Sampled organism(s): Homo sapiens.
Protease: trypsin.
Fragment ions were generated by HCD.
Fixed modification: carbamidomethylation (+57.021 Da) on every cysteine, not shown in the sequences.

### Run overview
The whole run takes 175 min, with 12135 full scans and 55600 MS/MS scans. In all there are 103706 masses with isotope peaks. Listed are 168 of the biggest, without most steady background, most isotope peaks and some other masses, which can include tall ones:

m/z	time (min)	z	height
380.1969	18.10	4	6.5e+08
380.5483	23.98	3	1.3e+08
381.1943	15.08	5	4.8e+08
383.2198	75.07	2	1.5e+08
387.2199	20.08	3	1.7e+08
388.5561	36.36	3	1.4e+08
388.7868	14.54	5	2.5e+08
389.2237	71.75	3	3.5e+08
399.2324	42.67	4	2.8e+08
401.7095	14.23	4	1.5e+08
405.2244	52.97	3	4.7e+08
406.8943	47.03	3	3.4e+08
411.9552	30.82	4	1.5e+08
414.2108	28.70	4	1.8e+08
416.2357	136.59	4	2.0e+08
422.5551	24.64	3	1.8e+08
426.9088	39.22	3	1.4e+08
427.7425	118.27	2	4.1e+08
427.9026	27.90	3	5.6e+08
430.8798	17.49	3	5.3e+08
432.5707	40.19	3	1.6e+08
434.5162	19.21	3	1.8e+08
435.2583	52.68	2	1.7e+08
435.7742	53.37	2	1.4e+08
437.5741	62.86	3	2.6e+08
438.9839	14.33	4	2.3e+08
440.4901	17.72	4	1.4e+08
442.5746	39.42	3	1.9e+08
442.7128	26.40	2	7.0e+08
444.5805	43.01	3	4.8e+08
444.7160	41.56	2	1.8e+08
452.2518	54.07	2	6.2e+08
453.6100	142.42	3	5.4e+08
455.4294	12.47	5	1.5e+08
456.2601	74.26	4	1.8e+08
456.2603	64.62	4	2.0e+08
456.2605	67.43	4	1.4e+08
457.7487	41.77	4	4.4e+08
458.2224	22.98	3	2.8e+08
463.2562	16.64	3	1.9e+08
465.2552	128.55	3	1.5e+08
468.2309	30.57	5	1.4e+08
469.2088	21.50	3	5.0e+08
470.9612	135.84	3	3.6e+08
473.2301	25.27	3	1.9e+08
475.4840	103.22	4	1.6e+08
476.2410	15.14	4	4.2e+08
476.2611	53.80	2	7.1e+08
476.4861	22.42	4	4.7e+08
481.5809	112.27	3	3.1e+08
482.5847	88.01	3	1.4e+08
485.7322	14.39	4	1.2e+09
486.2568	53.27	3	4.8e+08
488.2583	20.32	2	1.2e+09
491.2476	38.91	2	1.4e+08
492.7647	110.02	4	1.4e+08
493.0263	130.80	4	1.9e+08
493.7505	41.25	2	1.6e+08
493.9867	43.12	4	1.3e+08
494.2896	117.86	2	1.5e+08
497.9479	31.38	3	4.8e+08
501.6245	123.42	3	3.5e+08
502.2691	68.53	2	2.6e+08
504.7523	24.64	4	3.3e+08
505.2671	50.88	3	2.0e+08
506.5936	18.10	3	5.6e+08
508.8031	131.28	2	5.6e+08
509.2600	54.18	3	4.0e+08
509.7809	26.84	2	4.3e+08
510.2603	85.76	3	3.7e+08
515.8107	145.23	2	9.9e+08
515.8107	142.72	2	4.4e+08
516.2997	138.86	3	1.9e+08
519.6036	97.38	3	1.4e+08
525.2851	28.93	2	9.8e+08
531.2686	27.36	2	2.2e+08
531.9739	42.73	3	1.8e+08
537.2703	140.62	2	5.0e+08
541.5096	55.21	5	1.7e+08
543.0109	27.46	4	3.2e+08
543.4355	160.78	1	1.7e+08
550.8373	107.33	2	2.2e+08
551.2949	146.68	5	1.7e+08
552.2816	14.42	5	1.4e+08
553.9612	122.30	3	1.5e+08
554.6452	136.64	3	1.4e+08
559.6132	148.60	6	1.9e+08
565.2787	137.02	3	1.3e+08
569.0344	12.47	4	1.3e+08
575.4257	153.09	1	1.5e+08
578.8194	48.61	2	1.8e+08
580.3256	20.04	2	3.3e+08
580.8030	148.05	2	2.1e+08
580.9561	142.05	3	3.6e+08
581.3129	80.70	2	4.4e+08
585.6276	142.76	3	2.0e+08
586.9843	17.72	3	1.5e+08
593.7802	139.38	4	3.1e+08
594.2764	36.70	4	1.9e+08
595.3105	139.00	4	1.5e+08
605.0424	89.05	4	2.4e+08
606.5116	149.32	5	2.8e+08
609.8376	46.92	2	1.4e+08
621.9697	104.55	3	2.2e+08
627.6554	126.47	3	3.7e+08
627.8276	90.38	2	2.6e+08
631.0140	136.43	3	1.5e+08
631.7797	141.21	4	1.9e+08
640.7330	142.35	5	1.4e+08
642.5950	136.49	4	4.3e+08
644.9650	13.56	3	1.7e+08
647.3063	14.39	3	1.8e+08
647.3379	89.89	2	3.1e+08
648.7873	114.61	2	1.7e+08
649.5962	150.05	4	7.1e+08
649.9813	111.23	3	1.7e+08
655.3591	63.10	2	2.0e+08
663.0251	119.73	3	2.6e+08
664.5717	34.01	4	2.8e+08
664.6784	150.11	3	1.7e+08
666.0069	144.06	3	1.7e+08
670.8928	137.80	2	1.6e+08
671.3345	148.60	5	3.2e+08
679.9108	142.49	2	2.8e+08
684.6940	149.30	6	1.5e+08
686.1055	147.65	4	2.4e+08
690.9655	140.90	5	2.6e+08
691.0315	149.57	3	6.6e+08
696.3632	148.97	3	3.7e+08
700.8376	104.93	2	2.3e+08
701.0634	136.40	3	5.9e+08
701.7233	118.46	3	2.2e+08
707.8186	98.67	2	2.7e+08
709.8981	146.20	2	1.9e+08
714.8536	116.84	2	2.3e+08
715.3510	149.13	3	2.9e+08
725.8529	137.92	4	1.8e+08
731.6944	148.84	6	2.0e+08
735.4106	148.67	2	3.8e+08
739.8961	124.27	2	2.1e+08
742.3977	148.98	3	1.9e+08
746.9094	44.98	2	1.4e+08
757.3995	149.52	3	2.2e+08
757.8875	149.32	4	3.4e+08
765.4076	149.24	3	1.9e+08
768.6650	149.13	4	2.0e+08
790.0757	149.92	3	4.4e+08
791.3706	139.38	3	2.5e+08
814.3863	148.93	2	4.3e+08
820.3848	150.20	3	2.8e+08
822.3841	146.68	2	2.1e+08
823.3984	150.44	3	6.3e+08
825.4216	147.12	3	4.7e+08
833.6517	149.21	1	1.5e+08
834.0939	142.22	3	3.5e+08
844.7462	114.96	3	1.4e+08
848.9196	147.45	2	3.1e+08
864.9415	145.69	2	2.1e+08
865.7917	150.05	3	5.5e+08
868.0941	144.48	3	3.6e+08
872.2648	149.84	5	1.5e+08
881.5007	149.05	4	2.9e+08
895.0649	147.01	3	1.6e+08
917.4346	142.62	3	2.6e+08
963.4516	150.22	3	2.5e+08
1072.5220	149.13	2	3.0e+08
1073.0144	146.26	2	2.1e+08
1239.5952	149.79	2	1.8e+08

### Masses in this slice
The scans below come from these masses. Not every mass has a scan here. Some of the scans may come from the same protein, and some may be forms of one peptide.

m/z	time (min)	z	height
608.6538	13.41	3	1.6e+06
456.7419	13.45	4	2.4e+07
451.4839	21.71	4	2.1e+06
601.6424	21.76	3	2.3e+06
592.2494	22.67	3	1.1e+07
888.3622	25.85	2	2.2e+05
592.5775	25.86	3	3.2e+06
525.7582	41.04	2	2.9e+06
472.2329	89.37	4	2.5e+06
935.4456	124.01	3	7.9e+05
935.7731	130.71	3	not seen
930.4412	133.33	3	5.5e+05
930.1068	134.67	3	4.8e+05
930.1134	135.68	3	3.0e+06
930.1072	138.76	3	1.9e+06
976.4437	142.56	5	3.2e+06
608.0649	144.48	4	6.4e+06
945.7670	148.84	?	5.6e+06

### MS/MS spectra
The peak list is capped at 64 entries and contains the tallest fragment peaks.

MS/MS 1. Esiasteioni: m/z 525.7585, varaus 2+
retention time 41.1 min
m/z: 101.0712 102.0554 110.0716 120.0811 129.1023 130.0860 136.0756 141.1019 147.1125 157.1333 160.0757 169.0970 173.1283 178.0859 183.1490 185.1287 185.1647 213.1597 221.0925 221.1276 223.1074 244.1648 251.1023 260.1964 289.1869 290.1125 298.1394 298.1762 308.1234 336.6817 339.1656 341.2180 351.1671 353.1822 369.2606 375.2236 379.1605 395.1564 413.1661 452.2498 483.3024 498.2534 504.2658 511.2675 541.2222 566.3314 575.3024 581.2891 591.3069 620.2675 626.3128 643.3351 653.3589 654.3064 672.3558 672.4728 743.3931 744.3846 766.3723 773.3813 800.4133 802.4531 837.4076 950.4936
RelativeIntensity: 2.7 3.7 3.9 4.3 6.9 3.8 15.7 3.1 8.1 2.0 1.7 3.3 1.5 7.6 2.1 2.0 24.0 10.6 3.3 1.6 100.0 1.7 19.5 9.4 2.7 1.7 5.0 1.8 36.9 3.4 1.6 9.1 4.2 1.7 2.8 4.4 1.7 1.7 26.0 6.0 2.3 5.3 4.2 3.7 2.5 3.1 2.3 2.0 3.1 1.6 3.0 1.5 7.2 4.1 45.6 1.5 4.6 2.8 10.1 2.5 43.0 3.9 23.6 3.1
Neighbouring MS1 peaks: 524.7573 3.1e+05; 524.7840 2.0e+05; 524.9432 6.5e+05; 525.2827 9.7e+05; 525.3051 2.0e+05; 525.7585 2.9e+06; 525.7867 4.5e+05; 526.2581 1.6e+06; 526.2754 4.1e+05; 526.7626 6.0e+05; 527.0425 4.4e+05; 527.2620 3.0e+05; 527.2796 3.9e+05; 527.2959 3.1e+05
Sequences that fit:
* SYGAPAEDIK - 0.99
From: Catenin delta-2 (CTNND2, Q9UQB3)
Peaks accounted for: 102.06 = immonium E; 129.10 = y1-H2O; 130.09 = y1-NH3; 136.08 = immonium Y; 141.10 = int AP-CO; 147.11 = y1; 169.10 = int AP; 221.09 = int YG; 223.11 = a2; 251.10 = b2; 260.20 = y2; 290.11 = b3-H2O; 298.14 = int PAE; 308.12 = b3; 336.68 = y6^2; 351.17 = a4; 375.22 = y3; 379.16 = b4; 413.17 = int PAED; 504.27 = y4; 575.30 = y5; 672.36 = y6; 743.39 = y7; 800.41 = y8

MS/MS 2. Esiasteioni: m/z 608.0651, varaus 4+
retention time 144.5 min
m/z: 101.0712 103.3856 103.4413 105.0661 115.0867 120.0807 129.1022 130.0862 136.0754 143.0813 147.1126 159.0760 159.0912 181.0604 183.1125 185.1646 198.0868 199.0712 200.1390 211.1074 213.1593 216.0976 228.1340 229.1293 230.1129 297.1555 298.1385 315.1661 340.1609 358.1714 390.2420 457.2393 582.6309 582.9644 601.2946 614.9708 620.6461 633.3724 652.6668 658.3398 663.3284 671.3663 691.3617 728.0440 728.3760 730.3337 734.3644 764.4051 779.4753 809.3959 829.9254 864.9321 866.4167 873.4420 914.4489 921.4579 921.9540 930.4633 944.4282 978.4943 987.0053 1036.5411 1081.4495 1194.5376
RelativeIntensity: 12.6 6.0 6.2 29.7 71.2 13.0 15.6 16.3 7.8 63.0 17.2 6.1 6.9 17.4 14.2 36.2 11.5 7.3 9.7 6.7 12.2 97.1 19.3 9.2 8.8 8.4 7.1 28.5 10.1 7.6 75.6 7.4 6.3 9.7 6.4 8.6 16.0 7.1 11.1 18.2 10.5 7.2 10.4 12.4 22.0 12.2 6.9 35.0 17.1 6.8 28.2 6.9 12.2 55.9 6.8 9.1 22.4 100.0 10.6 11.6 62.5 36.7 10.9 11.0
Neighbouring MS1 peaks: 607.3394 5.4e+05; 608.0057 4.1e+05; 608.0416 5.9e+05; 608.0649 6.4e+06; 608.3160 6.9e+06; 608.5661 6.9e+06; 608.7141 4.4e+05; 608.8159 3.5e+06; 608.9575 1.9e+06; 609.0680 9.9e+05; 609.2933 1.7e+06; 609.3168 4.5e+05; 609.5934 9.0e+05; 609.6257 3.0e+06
Sequences that fit:
* AASQVLNSMWQYRDLRSLYK - 0.99
From: Catenin delta-2 (CTNND2, Q9UQB3)
Peaks accounted for: 101.07 = immonium Q; 115.09 = a2; 129.10 = y1-H2O; 130.09 = y1-NH3; 136.08 = immonium Y; 143.08 = b2; 147.11 = y1; 159.08 = int AS; 159.09 = immonium W; 185.16 = int VL-CO; 198.09 = int SQ-H2O; 200.14 = int QV-CO; 213.16 = int VL; 216.10 = int SQ; 228.13 = int QV; 230.11 = b3; 297.16 = int SQV-H2O; 315.17 = int SQV; 340.16 = b4-H2O; 358.17 = b4; 390.24 = y6^2; 457.24 = b5; 582.63 = y13^3; 582.96 = y13^3 13C; 620.65 = y14^3; 658.34 = y15^3; 671.37 = y10^2; 691.36 = y16^3; 764.41 = y11^2; 779.48 = y6; 829.93 = y12^2; 864.93 = y13-NH3^2; 873.44 = y13^2; 921.46 = y14-H2O^2; 921.95 = y14-NH3^2; 930.46 = y14^2; 978.49 = y15-NH3^2; 987.01 = y15^2; 1036.54 = y16^2

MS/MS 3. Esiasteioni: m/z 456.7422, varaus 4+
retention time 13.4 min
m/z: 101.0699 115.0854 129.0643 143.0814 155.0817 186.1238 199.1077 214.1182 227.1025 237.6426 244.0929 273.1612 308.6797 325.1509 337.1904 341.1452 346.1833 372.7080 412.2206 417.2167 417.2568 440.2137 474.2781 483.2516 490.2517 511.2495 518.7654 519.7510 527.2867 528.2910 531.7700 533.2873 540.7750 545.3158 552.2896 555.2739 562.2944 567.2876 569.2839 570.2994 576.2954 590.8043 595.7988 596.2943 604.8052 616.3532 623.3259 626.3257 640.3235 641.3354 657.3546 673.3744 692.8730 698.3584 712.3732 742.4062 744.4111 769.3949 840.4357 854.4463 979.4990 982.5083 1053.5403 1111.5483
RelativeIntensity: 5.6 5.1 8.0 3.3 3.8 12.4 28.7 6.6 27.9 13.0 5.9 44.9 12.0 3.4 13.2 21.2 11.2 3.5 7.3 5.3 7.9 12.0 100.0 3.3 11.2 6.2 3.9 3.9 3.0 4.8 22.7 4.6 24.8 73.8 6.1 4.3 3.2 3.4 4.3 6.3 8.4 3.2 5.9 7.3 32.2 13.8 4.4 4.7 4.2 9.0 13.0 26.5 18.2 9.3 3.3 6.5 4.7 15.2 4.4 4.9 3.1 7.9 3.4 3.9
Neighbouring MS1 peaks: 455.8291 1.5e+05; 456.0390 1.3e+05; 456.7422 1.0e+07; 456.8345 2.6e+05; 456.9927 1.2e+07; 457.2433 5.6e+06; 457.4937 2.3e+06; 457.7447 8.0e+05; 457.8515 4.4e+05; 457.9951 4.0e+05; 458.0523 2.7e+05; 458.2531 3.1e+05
Sequences that fit:
* PENVAPRSGATAGAAGGRGK - 0.99
From: T-complex protein 1 subunit delta (CCT4, P50991)
Peaks accounted for: 101.07 = int GA-CO; 115.09 = int AA-CO; 129.06 = int GA; 143.08 = int AA; 186.12 = y2-H2O; 199.11 = a2; 214.12 = int NV; 227.10 = b2; 237.64 = y5^2; 244.09 = int EN; 273.16 = y6^2; 308.68 = y7^2; 337.19 = y8^2; 341.15 = b3; 372.71 = y9^2; 412.22 = a4; 417.22 = b8-H2O^2; 417.26 = y4; 440.21 = b4; 474.28 = y5; 490.25 = b10^2; 511.25 = b5; 528.29 = y6-NH3; 531.77 = b11-H2O^2; 533.29 = y18^3; 540.78 = b11^2; 545.32 = y6; 567.29 = b12-H2O^2; 570.30 = int PRSGAT; 576.30 = b12^2; 595.80 = b13-H2O^2; 596.29 = b13-NH3^2; 604.81 = b13^2; 616.35 = y7; 640.32 = b14^2; 657.35 = y15^2; 673.37 = y8; 692.87 = y16^2; 742.41 = y17^2; 744.41 = y9; 979.50 = b10

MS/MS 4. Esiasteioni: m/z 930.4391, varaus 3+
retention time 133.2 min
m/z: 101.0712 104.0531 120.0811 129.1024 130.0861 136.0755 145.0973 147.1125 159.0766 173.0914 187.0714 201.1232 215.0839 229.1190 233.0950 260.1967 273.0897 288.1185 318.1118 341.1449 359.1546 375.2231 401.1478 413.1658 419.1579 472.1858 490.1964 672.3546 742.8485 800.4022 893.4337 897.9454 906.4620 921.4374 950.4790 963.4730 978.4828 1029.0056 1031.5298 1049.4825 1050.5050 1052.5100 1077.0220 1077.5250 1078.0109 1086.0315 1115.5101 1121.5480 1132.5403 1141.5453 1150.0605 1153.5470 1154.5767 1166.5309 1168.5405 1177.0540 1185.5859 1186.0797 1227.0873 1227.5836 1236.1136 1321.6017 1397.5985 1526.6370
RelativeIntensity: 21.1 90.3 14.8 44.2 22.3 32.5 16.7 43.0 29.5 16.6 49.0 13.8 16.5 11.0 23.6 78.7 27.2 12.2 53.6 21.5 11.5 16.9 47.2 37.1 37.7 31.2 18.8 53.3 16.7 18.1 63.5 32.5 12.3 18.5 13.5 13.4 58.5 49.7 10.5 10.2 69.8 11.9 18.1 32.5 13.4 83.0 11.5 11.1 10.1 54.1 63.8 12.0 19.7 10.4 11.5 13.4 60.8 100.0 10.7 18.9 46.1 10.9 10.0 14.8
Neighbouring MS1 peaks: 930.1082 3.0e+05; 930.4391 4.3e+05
Sequences that fit:
* DAMTAQNTGISTLYRN[+0.9840]SYGAPAEDIK picked at isotope +1 - 0.90
From: Catenin delta-2 (CTNND2, Q9UQB3)
Peaks accounted for: 101.07 = immonium Q; 104.05 = immonium M; 129.10 = y1-H2O; 130.09 = y1-NH3; 136.08 = immonium Y; 145.10 = int TA-CO; 147.11 = y1; 159.08 = a2; 173.09 = int TA; 187.07 = b2; 201.12 = int IS; 215.08 = int MT-H2O; 229.12 = int DI; 233.10 = int MT; 260.20 = y2; 318.11 = b3; 375.22 = y3; 401.15 = b4-H2O; 413.17 = int PAED; 419.16 = b4; 472.19 = b5-H2O; 490.20 = b5; 672.35 = y6; 742.85 = y13^2; 800.40 = y8; 893.43 = y16^2; 963.47 = y9; 978.48 = y18^2; 1029.01 = y19^2; 1050.51 = y10; 1077.02 = y20-H2O^2; 1077.53 = y20-NH3^2; 1086.03 = y20^2; 1141.55 = y21-NH3^2; 1150.06 = y21^2; 1177.05 = y22-NH3^2; 1185.59 = y22^2; 1186.08 = y22^2 13C; 1227.09 = y23-H2O^2; 1227.58 = y23-NH3^2; 1236.11 = y23^2; 1321.60 = b25^2

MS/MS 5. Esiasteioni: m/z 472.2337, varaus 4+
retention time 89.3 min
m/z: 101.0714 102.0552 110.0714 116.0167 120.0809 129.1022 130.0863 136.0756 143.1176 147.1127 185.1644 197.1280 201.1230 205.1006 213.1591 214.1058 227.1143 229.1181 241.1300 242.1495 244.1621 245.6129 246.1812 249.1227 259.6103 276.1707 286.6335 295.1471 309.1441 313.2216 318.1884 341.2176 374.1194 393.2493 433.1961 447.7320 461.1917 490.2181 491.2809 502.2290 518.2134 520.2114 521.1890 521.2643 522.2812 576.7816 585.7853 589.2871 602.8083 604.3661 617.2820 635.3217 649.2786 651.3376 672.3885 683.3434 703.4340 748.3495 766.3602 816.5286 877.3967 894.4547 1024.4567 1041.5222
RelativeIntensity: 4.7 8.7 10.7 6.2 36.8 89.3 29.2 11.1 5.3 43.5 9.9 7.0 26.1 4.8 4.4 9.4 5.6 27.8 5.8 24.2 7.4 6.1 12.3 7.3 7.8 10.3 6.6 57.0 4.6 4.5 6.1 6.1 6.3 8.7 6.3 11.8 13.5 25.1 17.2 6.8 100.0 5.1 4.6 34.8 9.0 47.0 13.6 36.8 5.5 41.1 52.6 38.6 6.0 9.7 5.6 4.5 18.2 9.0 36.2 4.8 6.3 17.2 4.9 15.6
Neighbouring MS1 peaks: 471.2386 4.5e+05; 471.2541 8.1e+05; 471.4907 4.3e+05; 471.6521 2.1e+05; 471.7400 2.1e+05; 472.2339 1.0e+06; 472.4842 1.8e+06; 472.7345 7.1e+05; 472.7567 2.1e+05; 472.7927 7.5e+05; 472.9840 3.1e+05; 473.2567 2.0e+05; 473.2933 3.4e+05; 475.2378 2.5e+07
Sequences that fit:
* SRGCGVVEFKDEEFVK - 0.99
From: Myelin expression factor 2 (MYEF2, Q9P2K5)
Peaks accounted for: 102.06 = immonium E; 120.08 = immonium F; 129.10 = y1-H2O; 130.09 = y1-NH3; 147.11 = y1; 197.13 = y3^2; 201.12 = int VE-CO; 227.11 = b2-NH3; 229.12 = int VE; 246.18 = y2; 259.61 = b5^2; 276.17 = int FK; 309.14 = b6^2; 374.12 = int DEE; 393.25 = y3; 433.20 = a4; 447.73 = y7^2; 461.19 = b4; 490.22 = a5; 518.21 = b5; 521.19 = int DEEF; 521.26 = y8^2; 576.78 = y9-H2O^2; 585.79 = y9^2; 589.29 = a6; 617.28 = b6; 635.32 = y10^2; 651.34 = y5; 748.35 = y6-H2O; 766.36 = y6; 894.45 = y7; 1041.52 = y8
Apparently also in the isolation window: GALVLGSSLK, charge 2, m/z 472.79; its peaks: 242.15 = b3; 341.22 = b4; 491.28 = y5; 604.37 = y6; 703.43 = y7

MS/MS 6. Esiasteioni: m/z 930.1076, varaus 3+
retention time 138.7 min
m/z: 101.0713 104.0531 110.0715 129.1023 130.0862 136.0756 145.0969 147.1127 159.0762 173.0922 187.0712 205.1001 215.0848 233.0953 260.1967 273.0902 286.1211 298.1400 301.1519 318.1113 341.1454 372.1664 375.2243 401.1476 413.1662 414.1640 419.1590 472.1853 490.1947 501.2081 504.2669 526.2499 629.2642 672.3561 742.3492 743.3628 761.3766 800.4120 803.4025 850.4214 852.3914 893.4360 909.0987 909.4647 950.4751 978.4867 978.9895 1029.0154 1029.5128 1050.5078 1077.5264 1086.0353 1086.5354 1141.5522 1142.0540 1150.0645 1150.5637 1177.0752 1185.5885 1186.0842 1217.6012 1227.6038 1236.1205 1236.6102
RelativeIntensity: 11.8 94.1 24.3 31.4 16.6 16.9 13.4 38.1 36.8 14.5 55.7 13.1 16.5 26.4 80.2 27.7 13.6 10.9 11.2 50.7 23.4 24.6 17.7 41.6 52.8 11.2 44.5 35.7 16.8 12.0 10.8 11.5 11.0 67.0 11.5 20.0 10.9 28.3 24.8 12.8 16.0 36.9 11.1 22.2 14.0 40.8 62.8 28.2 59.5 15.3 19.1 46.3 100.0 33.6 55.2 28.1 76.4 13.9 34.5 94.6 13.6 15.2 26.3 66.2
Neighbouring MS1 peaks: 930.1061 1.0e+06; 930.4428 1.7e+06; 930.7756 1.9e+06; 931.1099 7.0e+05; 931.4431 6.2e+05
Compared with scan 1, the neutral mass is about 1737.80 Da heavier. Shared peaks include that scan's y1, y2, y3, y4, y6 and y8.
Sequences that fit:
* DAMTAQNTGISTLYRN[+0.9840]SYGAPAEDIK - 0.90
From: Catenin delta-2 (CTNND2, Q9UQB3)
Peaks accounted for: 101.07 = immonium Q; 104.05 = immonium M; 129.10 = y1-H2O; 130.09 = y1-NH3; 136.08 = immonium Y; 145.10 = int TA-CO; 147.11 = y1; 159.08 = a2; 173.09 = int TA; 187.07 = b2; 205.10 = int MT-CO; 215.08 = int MT-H2O; 233.10 = int MT; 260.20 = y2; 298.14 = int PAE; 301.15 = int TAQ; 318.11 = b3; 375.22 = y3; 401.15 = b4-H2O; 413.17 = int PAED; 419.16 = b4; 472.19 = b5-H2O; 490.19 = b5; 504.27 = y4; 526.25 = int PAEDI; 672.36 = y6; 800.41 = y8; 893.44 = y16^2; 978.49 = y18^2; 978.99 = y18^2 13C; 1029.02 = y19^2; 1029.51 = y19^2 13C; 1050.51 = y10; 1077.53 = y20-NH3^2; 1086.04 = y20^2; 1086.54 = y20^2 13C; 1141.55 = y21-NH3^2; 1142.05 = y21-NH3^2 13C; 1150.06 = y21^2; 1177.08 = y22-NH3^2; 1185.59 = y22^2; 1186.08 = y22^2 13C; 1227.60 = y23-NH3^2

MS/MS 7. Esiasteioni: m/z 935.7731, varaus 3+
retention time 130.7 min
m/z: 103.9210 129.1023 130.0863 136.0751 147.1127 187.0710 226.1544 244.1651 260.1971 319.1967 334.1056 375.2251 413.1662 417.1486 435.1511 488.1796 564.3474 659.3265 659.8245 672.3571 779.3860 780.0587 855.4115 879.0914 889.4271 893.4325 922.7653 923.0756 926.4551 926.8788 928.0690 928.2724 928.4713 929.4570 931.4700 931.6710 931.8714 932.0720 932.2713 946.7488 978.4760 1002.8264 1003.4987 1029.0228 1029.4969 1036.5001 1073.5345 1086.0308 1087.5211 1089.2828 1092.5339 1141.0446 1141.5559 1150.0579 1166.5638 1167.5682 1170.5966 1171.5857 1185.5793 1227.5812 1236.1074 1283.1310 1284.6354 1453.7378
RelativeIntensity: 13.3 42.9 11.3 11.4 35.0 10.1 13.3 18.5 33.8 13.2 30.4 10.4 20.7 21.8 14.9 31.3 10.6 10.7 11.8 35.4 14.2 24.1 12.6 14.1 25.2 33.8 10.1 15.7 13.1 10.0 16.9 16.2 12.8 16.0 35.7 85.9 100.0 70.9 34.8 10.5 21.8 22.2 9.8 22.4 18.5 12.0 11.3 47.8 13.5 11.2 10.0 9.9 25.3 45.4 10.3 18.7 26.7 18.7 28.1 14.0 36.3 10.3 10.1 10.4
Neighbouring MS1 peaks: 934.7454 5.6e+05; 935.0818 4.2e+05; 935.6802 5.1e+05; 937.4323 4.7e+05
Sequences that fit:
* DAM[+15.9949]TAQNTGISTLYRN[+0.9840]SYGAPAEDIK picked at isotope +1 - 0.90
From: Catenin delta-2 (CTNND2, Q9UQB3)
Peaks accounted for: 129.10 = y1-H2O; 130.09 = y1-NH3; 136.08 = immonium Y; 147.11 = y1; 187.07 = b2; 260.20 = y2; 334.11 = b3; 375.23 = y3; 413.17 = int PAED; 417.15 = b4-H2O; 435.15 = b4; 488.18 = b5-H2O; 672.36 = y6; 893.43 = y16^2; 978.48 = y18^2; 1029.02 = y19^2; 1086.03 = y20^2; 1141.04 = y21-H2O^2; 1141.56 = y21-NH3^2; 1150.06 = y21^2; 1185.58 = y22^2; 1227.58 = y23-NH3^2; 1236.11 = y23^2

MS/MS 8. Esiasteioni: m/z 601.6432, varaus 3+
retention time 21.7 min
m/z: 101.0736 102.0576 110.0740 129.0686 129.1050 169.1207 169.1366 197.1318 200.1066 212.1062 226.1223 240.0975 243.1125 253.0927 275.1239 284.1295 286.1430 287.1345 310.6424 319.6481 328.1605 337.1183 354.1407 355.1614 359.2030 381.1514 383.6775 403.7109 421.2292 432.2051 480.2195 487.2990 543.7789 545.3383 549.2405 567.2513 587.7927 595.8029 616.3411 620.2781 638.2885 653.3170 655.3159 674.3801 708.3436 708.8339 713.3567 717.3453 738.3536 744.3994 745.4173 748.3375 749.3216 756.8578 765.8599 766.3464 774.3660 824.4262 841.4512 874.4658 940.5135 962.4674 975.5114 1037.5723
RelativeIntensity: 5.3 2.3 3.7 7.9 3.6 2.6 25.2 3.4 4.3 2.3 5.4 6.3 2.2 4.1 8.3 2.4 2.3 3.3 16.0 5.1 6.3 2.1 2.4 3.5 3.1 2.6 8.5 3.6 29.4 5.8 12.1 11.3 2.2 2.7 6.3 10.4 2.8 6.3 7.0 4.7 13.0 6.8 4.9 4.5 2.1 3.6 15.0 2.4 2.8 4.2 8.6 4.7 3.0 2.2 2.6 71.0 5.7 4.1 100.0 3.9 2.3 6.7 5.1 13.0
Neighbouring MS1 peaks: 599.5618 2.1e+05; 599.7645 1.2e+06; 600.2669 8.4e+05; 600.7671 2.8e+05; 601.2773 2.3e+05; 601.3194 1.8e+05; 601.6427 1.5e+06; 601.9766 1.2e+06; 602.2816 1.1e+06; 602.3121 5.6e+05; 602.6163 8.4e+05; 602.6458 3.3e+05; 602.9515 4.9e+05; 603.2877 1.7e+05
Sequences that fit:
* HN[+0.9840]QVSAQPVPQEPSRK - 0.98
From: Catenin delta-2 (CTNND2, Q9UQB3)
Peaks accounted for: 253.09 = b2; 275.12 = b5-H2O^2; 284.13 = b5^2; 287.13 = int SAQ; 310.64 = b6-H2O^2; 319.65 = b6^2; 355.16 = int PQE; 381.15 = b3; 383.68 = b7^2; 421.23 = y7^2; 432.21 = b8^2; 480.22 = b4; 487.30 = y4; 549.24 = b5-H2O; 567.25 = b5; 616.34 = y5; 620.28 = b6-H2O; 638.29 = b6; 738.35 = a7; 744.40 = y6; 748.34 = b7-H2O; 749.32 = b7-NH3; 766.35 = b7; 824.43 = y7-NH3; 841.45 = y7; 940.51 = y8; 962.47 = b9; 1037.57 = y9

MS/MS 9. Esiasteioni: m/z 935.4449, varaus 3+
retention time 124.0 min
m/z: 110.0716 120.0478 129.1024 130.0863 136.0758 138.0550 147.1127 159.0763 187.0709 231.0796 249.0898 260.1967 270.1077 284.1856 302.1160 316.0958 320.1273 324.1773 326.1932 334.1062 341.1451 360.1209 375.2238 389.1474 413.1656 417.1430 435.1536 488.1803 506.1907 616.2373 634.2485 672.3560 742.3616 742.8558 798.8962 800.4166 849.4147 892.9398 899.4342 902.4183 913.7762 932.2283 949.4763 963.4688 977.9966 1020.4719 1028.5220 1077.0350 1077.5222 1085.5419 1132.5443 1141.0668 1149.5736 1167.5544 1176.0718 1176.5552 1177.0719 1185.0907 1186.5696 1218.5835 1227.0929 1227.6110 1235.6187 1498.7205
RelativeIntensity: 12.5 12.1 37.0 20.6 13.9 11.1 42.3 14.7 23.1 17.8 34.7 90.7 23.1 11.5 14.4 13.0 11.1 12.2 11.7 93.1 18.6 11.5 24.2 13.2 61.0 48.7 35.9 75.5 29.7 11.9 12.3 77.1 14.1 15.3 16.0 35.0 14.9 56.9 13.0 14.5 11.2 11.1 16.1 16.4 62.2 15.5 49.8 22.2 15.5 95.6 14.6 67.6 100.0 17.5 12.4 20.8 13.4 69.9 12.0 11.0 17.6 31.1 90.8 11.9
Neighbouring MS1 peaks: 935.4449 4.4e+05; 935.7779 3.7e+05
Sequences that fit:
* DAM[+15.9949]TAQNTGISTLYRNSYGAPAEDIK picked at isotope +1 - 0.99
From: Catenin delta-2 (CTNND2, Q9UQB3)
Peaks accounted for: 129.10 = y1-H2O; 130.09 = y1-NH3; 136.08 = immonium Y; 147.11 = y1; 159.08 = a2; 187.07 = b2; 231.08 = int M[+15.9949]T-H2O; 249.09 = int M[+15.9949]T; 260.20 = y2; 270.11 = b3-CH4SO; 302.12 = int AM[+15.9949]T-H2O; 316.10 = b3-H2O; 320.13 = int AM[+15.9949]T; 334.11 = b3; 375.22 = y3; 413.17 = int PAED; 417.14 = b4-H2O; 435.15 = b4; 488.18 = b5-H2O; 506.19 = b5; 616.24 = b6-H2O; 634.25 = b6; 672.36 = y6; 742.36 = y13^2; 798.90 = y14^2; 800.42 = y8; 892.94 = y16^2; 913.78 = p-CH4SO^3; 949.48 = y17^2; 963.47 = y9; 978.00 = y18^2; 1028.52 = y19^2; 1077.04 = y20-NH3^2; 1085.54 = y20^2; 1141.07 = y21-NH3^2; 1149.57 = y21^2; 1185.09 = y22^2; 1227.09 = y23-NH3^2; 1235.62 = y23^2

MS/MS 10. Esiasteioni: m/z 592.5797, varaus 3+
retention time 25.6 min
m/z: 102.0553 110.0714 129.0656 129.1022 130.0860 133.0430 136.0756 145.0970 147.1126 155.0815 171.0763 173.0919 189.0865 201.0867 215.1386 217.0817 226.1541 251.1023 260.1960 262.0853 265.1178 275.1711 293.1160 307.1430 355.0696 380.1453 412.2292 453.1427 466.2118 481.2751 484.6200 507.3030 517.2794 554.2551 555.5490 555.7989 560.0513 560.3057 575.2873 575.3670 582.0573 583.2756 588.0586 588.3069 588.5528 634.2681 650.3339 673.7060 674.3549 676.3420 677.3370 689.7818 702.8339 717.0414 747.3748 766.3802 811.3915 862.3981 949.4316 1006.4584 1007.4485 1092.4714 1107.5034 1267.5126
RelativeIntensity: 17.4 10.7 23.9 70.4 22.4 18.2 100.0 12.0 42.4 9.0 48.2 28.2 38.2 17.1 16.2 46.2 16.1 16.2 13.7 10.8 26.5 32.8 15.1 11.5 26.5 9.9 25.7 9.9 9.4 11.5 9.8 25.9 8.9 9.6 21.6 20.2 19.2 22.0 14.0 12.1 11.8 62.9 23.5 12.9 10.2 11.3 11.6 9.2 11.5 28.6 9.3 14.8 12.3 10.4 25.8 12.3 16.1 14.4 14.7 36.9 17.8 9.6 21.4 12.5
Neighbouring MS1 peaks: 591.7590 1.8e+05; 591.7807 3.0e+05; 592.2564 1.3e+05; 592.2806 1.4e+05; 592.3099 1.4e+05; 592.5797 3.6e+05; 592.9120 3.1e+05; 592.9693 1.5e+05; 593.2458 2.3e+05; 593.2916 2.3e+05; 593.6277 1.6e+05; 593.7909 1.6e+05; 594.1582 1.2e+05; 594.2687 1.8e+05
Sequences that fit:
* TDYECTGSN[+0.9840]ATYHGAK - 0.99
From: Catenin delta-2 (CTNND2, Q9UQB3)
Peaks accounted for: 102.06 = immonium E; 110.07 = immonium H; 129.07 = int GA; 129.10 = y1-H2O; 130.09 = y1-NH3; 133.04 = immonium C(cam); 136.08 = immonium Y; 145.10 = int AT-CO; 147.11 = y1; 155.08 = int AT-H2O; 173.09 = int AT; 189.09 = a2; 217.08 = b2; 262.09 = int CT; 265.12 = int TY; 275.17 = y3; 380.15 = b3; 412.23 = y4; 453.14 = int YEC; 466.21 = y9-H2O^2; 554.26 = y11^2; 575.29 = y5; 634.27 = y12^2; 676.34 = y6; 689.78 = y13-H2O^2; 747.37 = y7; 862.40 = y8; 949.43 = y9; 1006.46 = y10; 1107.50 = y11

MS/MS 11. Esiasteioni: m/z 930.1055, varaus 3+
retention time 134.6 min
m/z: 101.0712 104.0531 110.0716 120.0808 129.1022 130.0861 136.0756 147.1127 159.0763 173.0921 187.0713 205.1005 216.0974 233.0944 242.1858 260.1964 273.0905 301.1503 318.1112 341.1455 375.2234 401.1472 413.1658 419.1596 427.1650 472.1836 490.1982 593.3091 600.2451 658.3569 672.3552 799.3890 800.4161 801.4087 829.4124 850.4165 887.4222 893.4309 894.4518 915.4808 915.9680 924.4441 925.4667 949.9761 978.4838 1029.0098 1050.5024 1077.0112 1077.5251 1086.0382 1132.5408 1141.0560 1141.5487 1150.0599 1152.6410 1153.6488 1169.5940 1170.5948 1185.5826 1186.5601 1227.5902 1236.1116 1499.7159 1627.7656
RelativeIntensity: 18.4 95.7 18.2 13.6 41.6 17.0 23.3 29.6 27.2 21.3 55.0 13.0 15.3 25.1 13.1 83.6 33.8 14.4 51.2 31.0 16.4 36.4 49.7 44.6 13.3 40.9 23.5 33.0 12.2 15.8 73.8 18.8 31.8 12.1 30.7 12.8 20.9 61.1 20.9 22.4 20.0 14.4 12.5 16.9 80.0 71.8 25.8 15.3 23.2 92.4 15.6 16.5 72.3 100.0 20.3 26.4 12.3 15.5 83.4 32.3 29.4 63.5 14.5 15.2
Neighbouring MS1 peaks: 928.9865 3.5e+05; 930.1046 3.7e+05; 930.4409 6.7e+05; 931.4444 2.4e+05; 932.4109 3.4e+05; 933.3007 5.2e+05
The same precursor as scan 6, but 4 min earlier. The peaks in common include scan 6's y8, y10, y16^2, y18^2, y19^2, y20^2, y21^2 and y22^2.
Sequences that fit:
* DAMTAQNTGISTLYRN[+0.9840]SYGAPAEDIK - 0.95
From: Catenin delta-2 (CTNND2, Q9UQB3)
Peaks accounted for: 101.07 = immonium Q; 104.05 = immonium M; 129.10 = y1-H2O; 130.09 = y1-NH3; 136.08 = immonium Y; 147.11 = y1; 159.08 = a2; 173.09 = int TA; 187.07 = b2; 205.10 = int MT-CO; 216.10 = int NT; 233.09 = int MT; 242.19 = y2-H2O; 260.20 = y2; 301.15 = int TAQ; 318.11 = b3; 375.22 = y3; 401.15 = b4-H2O; 413.17 = int PAED; 419.16 = b4; 472.18 = b5-H2O; 490.20 = b5; 600.25 = b6-H2O; 672.36 = y6; 799.39 = y14^2; 800.42 = y8; 893.43 = y16^2; 949.98 = y17^2; 978.48 = y18^2; 1029.01 = y19^2; 1050.50 = y10; 1077.53 = y20-NH3^2; 1086.04 = y20^2; 1141.06 = y21-H2O^2; 1141.55 = y21-NH3^2; 1150.06 = y21^2; 1185.58 = y22^2; 1227.59 = y23-NH3^2; 1236.11 = y23^2

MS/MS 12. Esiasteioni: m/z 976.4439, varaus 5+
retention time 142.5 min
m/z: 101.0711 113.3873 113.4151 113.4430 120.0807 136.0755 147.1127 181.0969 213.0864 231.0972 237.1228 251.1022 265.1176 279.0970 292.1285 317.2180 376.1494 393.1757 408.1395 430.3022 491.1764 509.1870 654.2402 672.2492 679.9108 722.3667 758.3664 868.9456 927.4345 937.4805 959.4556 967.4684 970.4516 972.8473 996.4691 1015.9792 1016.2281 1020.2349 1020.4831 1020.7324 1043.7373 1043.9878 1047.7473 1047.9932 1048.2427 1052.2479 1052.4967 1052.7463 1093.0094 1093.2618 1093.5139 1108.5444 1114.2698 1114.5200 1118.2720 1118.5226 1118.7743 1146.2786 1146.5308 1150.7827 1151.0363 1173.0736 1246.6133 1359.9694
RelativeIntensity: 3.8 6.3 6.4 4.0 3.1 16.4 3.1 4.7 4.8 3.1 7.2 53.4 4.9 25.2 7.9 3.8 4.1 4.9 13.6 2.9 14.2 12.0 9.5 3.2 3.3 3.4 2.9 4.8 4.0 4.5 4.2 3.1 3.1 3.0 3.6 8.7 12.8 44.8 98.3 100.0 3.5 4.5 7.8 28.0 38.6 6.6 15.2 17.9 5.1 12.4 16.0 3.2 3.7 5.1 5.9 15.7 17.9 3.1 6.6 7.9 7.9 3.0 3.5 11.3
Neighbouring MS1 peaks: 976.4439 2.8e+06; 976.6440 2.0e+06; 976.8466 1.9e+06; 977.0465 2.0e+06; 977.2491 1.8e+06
Sequences that fit:
* DYETYQPFQNSTRNYDESFFEDQVHHRPPASEYTMHLGLK picked at isotope +1 - 0.65
* DYETYQPFQNSTRN[+0.9840]YDESFFEDQVHHRPPASEYTMHLGLK - 0.10
* DYETYQPFQN[+0.9840]STRNYDESFFEDQVHHRPPASEYTMHLGLK - 0.10
* anything else - 0.15
From: Catenin delta-2 (CTNND2, Q9UQB3)
Fragments explained for the first candidate: 101.07 = immonium Q; 120.08 = immonium F; 136.08 = immonium Y; 147.11 = y1; 251.10 = a2; 279.10 = b2; 317.22 = y3; 393.18 = int TYQ; 408.14 = b3; 430.30 = y4; 491.18 = b4-H2O; 509.19 = b4; 654.24 = b5-H2O; 672.25 = b5; 722.37 = y13^2; 868.95 = y15^2; 937.48 = y16^2; 972.85 = p-NH3^5; 1108.54 = y19^2; 1173.07 = y20^2; 1246.61 = y21^2; 1359.97 = y34^3

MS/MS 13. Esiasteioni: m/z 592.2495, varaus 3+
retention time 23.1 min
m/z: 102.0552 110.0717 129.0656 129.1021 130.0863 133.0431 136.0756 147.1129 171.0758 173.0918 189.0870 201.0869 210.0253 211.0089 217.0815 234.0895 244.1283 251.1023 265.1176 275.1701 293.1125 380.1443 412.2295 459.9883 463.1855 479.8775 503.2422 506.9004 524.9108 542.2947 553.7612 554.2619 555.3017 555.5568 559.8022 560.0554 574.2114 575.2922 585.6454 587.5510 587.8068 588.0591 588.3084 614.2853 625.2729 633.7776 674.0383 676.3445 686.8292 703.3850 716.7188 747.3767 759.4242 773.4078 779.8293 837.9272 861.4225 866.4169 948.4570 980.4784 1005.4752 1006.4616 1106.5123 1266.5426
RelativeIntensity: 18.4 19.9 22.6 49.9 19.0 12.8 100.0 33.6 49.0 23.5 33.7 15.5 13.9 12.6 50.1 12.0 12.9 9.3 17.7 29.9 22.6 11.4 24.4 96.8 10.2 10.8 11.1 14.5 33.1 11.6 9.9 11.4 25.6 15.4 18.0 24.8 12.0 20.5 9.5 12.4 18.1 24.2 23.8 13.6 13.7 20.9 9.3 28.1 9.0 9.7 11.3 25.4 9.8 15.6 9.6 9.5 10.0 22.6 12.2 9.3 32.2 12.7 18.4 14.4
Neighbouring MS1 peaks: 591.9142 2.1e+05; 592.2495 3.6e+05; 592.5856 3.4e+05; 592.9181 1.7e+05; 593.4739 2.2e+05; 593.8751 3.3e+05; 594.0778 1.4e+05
Against scan 10, this peptide measures about 0.99 Da lighter. Recurring here: scan 10's b2, b3, y1, y3, y4, y5, y6 and y7. Moved by the same mass, divided by the ion's charge: that scan's y8 to 861.42, y9 to 948.46, y10 to 1005.48, y11 to 1106.51, y11^2 to 553.76.
Sequences that fit:
* TDYECTGSNATYHGAK - 0.99
From: Catenin delta-2 (CTNND2, Q9UQB3)
Peaks accounted for: 102.06 = immonium E; 110.07 = immonium H; 129.07 = int GA; 129.10 = y1-H2O; 130.09 = y1-NH3; 133.04 = immonium C(cam); 136.08 = immonium Y; 147.11 = y1; 173.09 = int AT; 189.09 = a2; 217.08 = b2; 265.12 = int TY; 275.17 = y3; 293.11 = int YE; 380.14 = b3; 412.23 = y4; 503.24 = y10^2; 553.76 = y11^2; 554.26 = y11^2 13C; 575.29 = y5; 625.27 = y12-NH3^2; 633.78 = y12^2; 676.34 = y6; 747.38 = y7; 779.83 = y14^2; 861.42 = y8; 948.46 = y9; 1005.48 = y10; 1106.51 = y11; 1266.54 = y12

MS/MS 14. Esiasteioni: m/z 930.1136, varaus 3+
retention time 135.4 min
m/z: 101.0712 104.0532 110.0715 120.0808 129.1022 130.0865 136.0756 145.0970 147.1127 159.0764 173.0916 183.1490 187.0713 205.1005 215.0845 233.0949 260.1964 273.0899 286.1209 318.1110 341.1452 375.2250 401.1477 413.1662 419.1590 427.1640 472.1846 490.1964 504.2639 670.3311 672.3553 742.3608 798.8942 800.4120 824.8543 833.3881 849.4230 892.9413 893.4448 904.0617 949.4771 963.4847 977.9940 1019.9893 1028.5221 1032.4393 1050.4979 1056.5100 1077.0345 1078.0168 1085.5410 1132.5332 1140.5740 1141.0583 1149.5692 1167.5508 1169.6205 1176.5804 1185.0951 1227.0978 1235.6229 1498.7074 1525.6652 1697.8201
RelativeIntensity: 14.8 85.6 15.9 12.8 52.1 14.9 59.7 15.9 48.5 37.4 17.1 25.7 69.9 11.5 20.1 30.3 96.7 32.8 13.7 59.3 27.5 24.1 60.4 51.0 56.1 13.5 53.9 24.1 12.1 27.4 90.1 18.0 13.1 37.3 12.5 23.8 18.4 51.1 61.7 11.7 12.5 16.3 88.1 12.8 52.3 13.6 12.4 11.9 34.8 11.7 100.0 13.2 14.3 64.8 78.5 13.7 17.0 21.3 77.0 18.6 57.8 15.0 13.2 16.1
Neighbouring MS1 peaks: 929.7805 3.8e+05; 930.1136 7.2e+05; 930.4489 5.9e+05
Sequences that fit:
* DAMTAQNTGISTLYRNSYGAPAEDIK picked at isotope +1 - 0.99
From: Catenin delta-2 (CTNND2, Q9UQB3)
Peaks accounted for: 101.07 = immonium Q; 104.05 = immonium M; 129.10 = y1-H2O; 130.09 = y1-NH3; 136.08 = immonium Y; 145.10 = int TA-CO; 147.11 = y1; 159.08 = a2; 173.09 = int TA; 187.07 = b2; 205.10 = int MT-CO; 215.08 = int MT-H2O; 233.09 = int MT; 260.20 = y2; 318.11 = b3; 375.23 = y3; 401.15 = b4-H2O; 413.17 = int PAED; 419.16 = b4; 472.18 = b5-H2O; 490.20 = b5; 504.26 = y4; 672.36 = y6; 742.36 = y13^2; 798.89 = y14^2; 800.41 = y8; 849.42 = y15^2; 892.94 = y16^2; 893.44 = y16^2 13C; 949.48 = y17^2; 963.48 = y9; 977.99 = y18^2; 1028.52 = y19^2; 1050.50 = y10; 1077.03 = y20-NH3^2; 1085.54 = y20^2; 1140.57 = y21-H2O^2; 1141.06 = y21-NH3^2; 1149.57 = y21^2; 1176.58 = y22-NH3^2; 1185.10 = y22^2; 1227.10 = y23-NH3^2; 1235.62 = y23^2

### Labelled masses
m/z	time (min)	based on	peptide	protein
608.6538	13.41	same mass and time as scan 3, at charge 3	PENVAPRSGATAGAAGGRGK	CCT4
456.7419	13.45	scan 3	PENVAPRSGATAGAAGGRGK	CCT4
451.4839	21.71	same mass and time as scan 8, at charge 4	HN[+0.9840]QVSAQPVPQEPSRK	CTNND2
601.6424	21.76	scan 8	HN[+0.9840]QVSAQPVPQEPSRK	CTNND2
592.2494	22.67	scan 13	TDYECTGSNATYHGAK	CTNND2
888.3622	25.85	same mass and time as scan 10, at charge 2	TDYECTGSN[+0.9840]ATYHGAK	CTNND2
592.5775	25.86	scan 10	TDYECTGSN[+0.9840]ATYHGAK	CTNND2
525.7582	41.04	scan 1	SYGAPAEDIK	CTNND2
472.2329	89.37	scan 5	SRGCGVVEFKDEEFVK	MYEF2
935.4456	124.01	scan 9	DAM[+15.9949]TAQNTGISTLYRNSYGAPAEDIK picked at isotope +1	CTNND2
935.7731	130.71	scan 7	DAM[+15.9949]TAQNTGISTLYRN[+0.9840]SYGAPAEDIK picked at isotope +1	CTNND2
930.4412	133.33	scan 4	DAMTAQNTGISTLYRN[+0.9840]SYGAPAEDIK picked at isotope +1	CTNND2
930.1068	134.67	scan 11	DAMTAQNTGISTLYRN[+0.9840]SYGAPAEDIK	CTNND2
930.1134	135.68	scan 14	DAMTAQNTGISTLYRNSYGAPAEDIK picked at isotope +1	CTNND2
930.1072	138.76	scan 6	DAMTAQNTGISTLYRN[+0.9840]SYGAPAEDIK	CTNND2
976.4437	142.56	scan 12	DYETYQPFQNSTRNYDESFFEDQVHHRPPASEYTMHLGLK picked at isotope +1 (uncertain)	CTNND2
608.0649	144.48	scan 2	AASQVLNSMWQYRDLRSLYK	CTNND2
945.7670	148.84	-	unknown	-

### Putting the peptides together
- Scans 1, 2, 4, 6, 7, 8, 9, 10, 11, 12, 13 and 14: 6 peptides of Catenin delta-2 (CTNND2, Q9UQB3). These scans cover residues 1008-1027, 1088-1103 and 1111-1192 of its 1225 residues.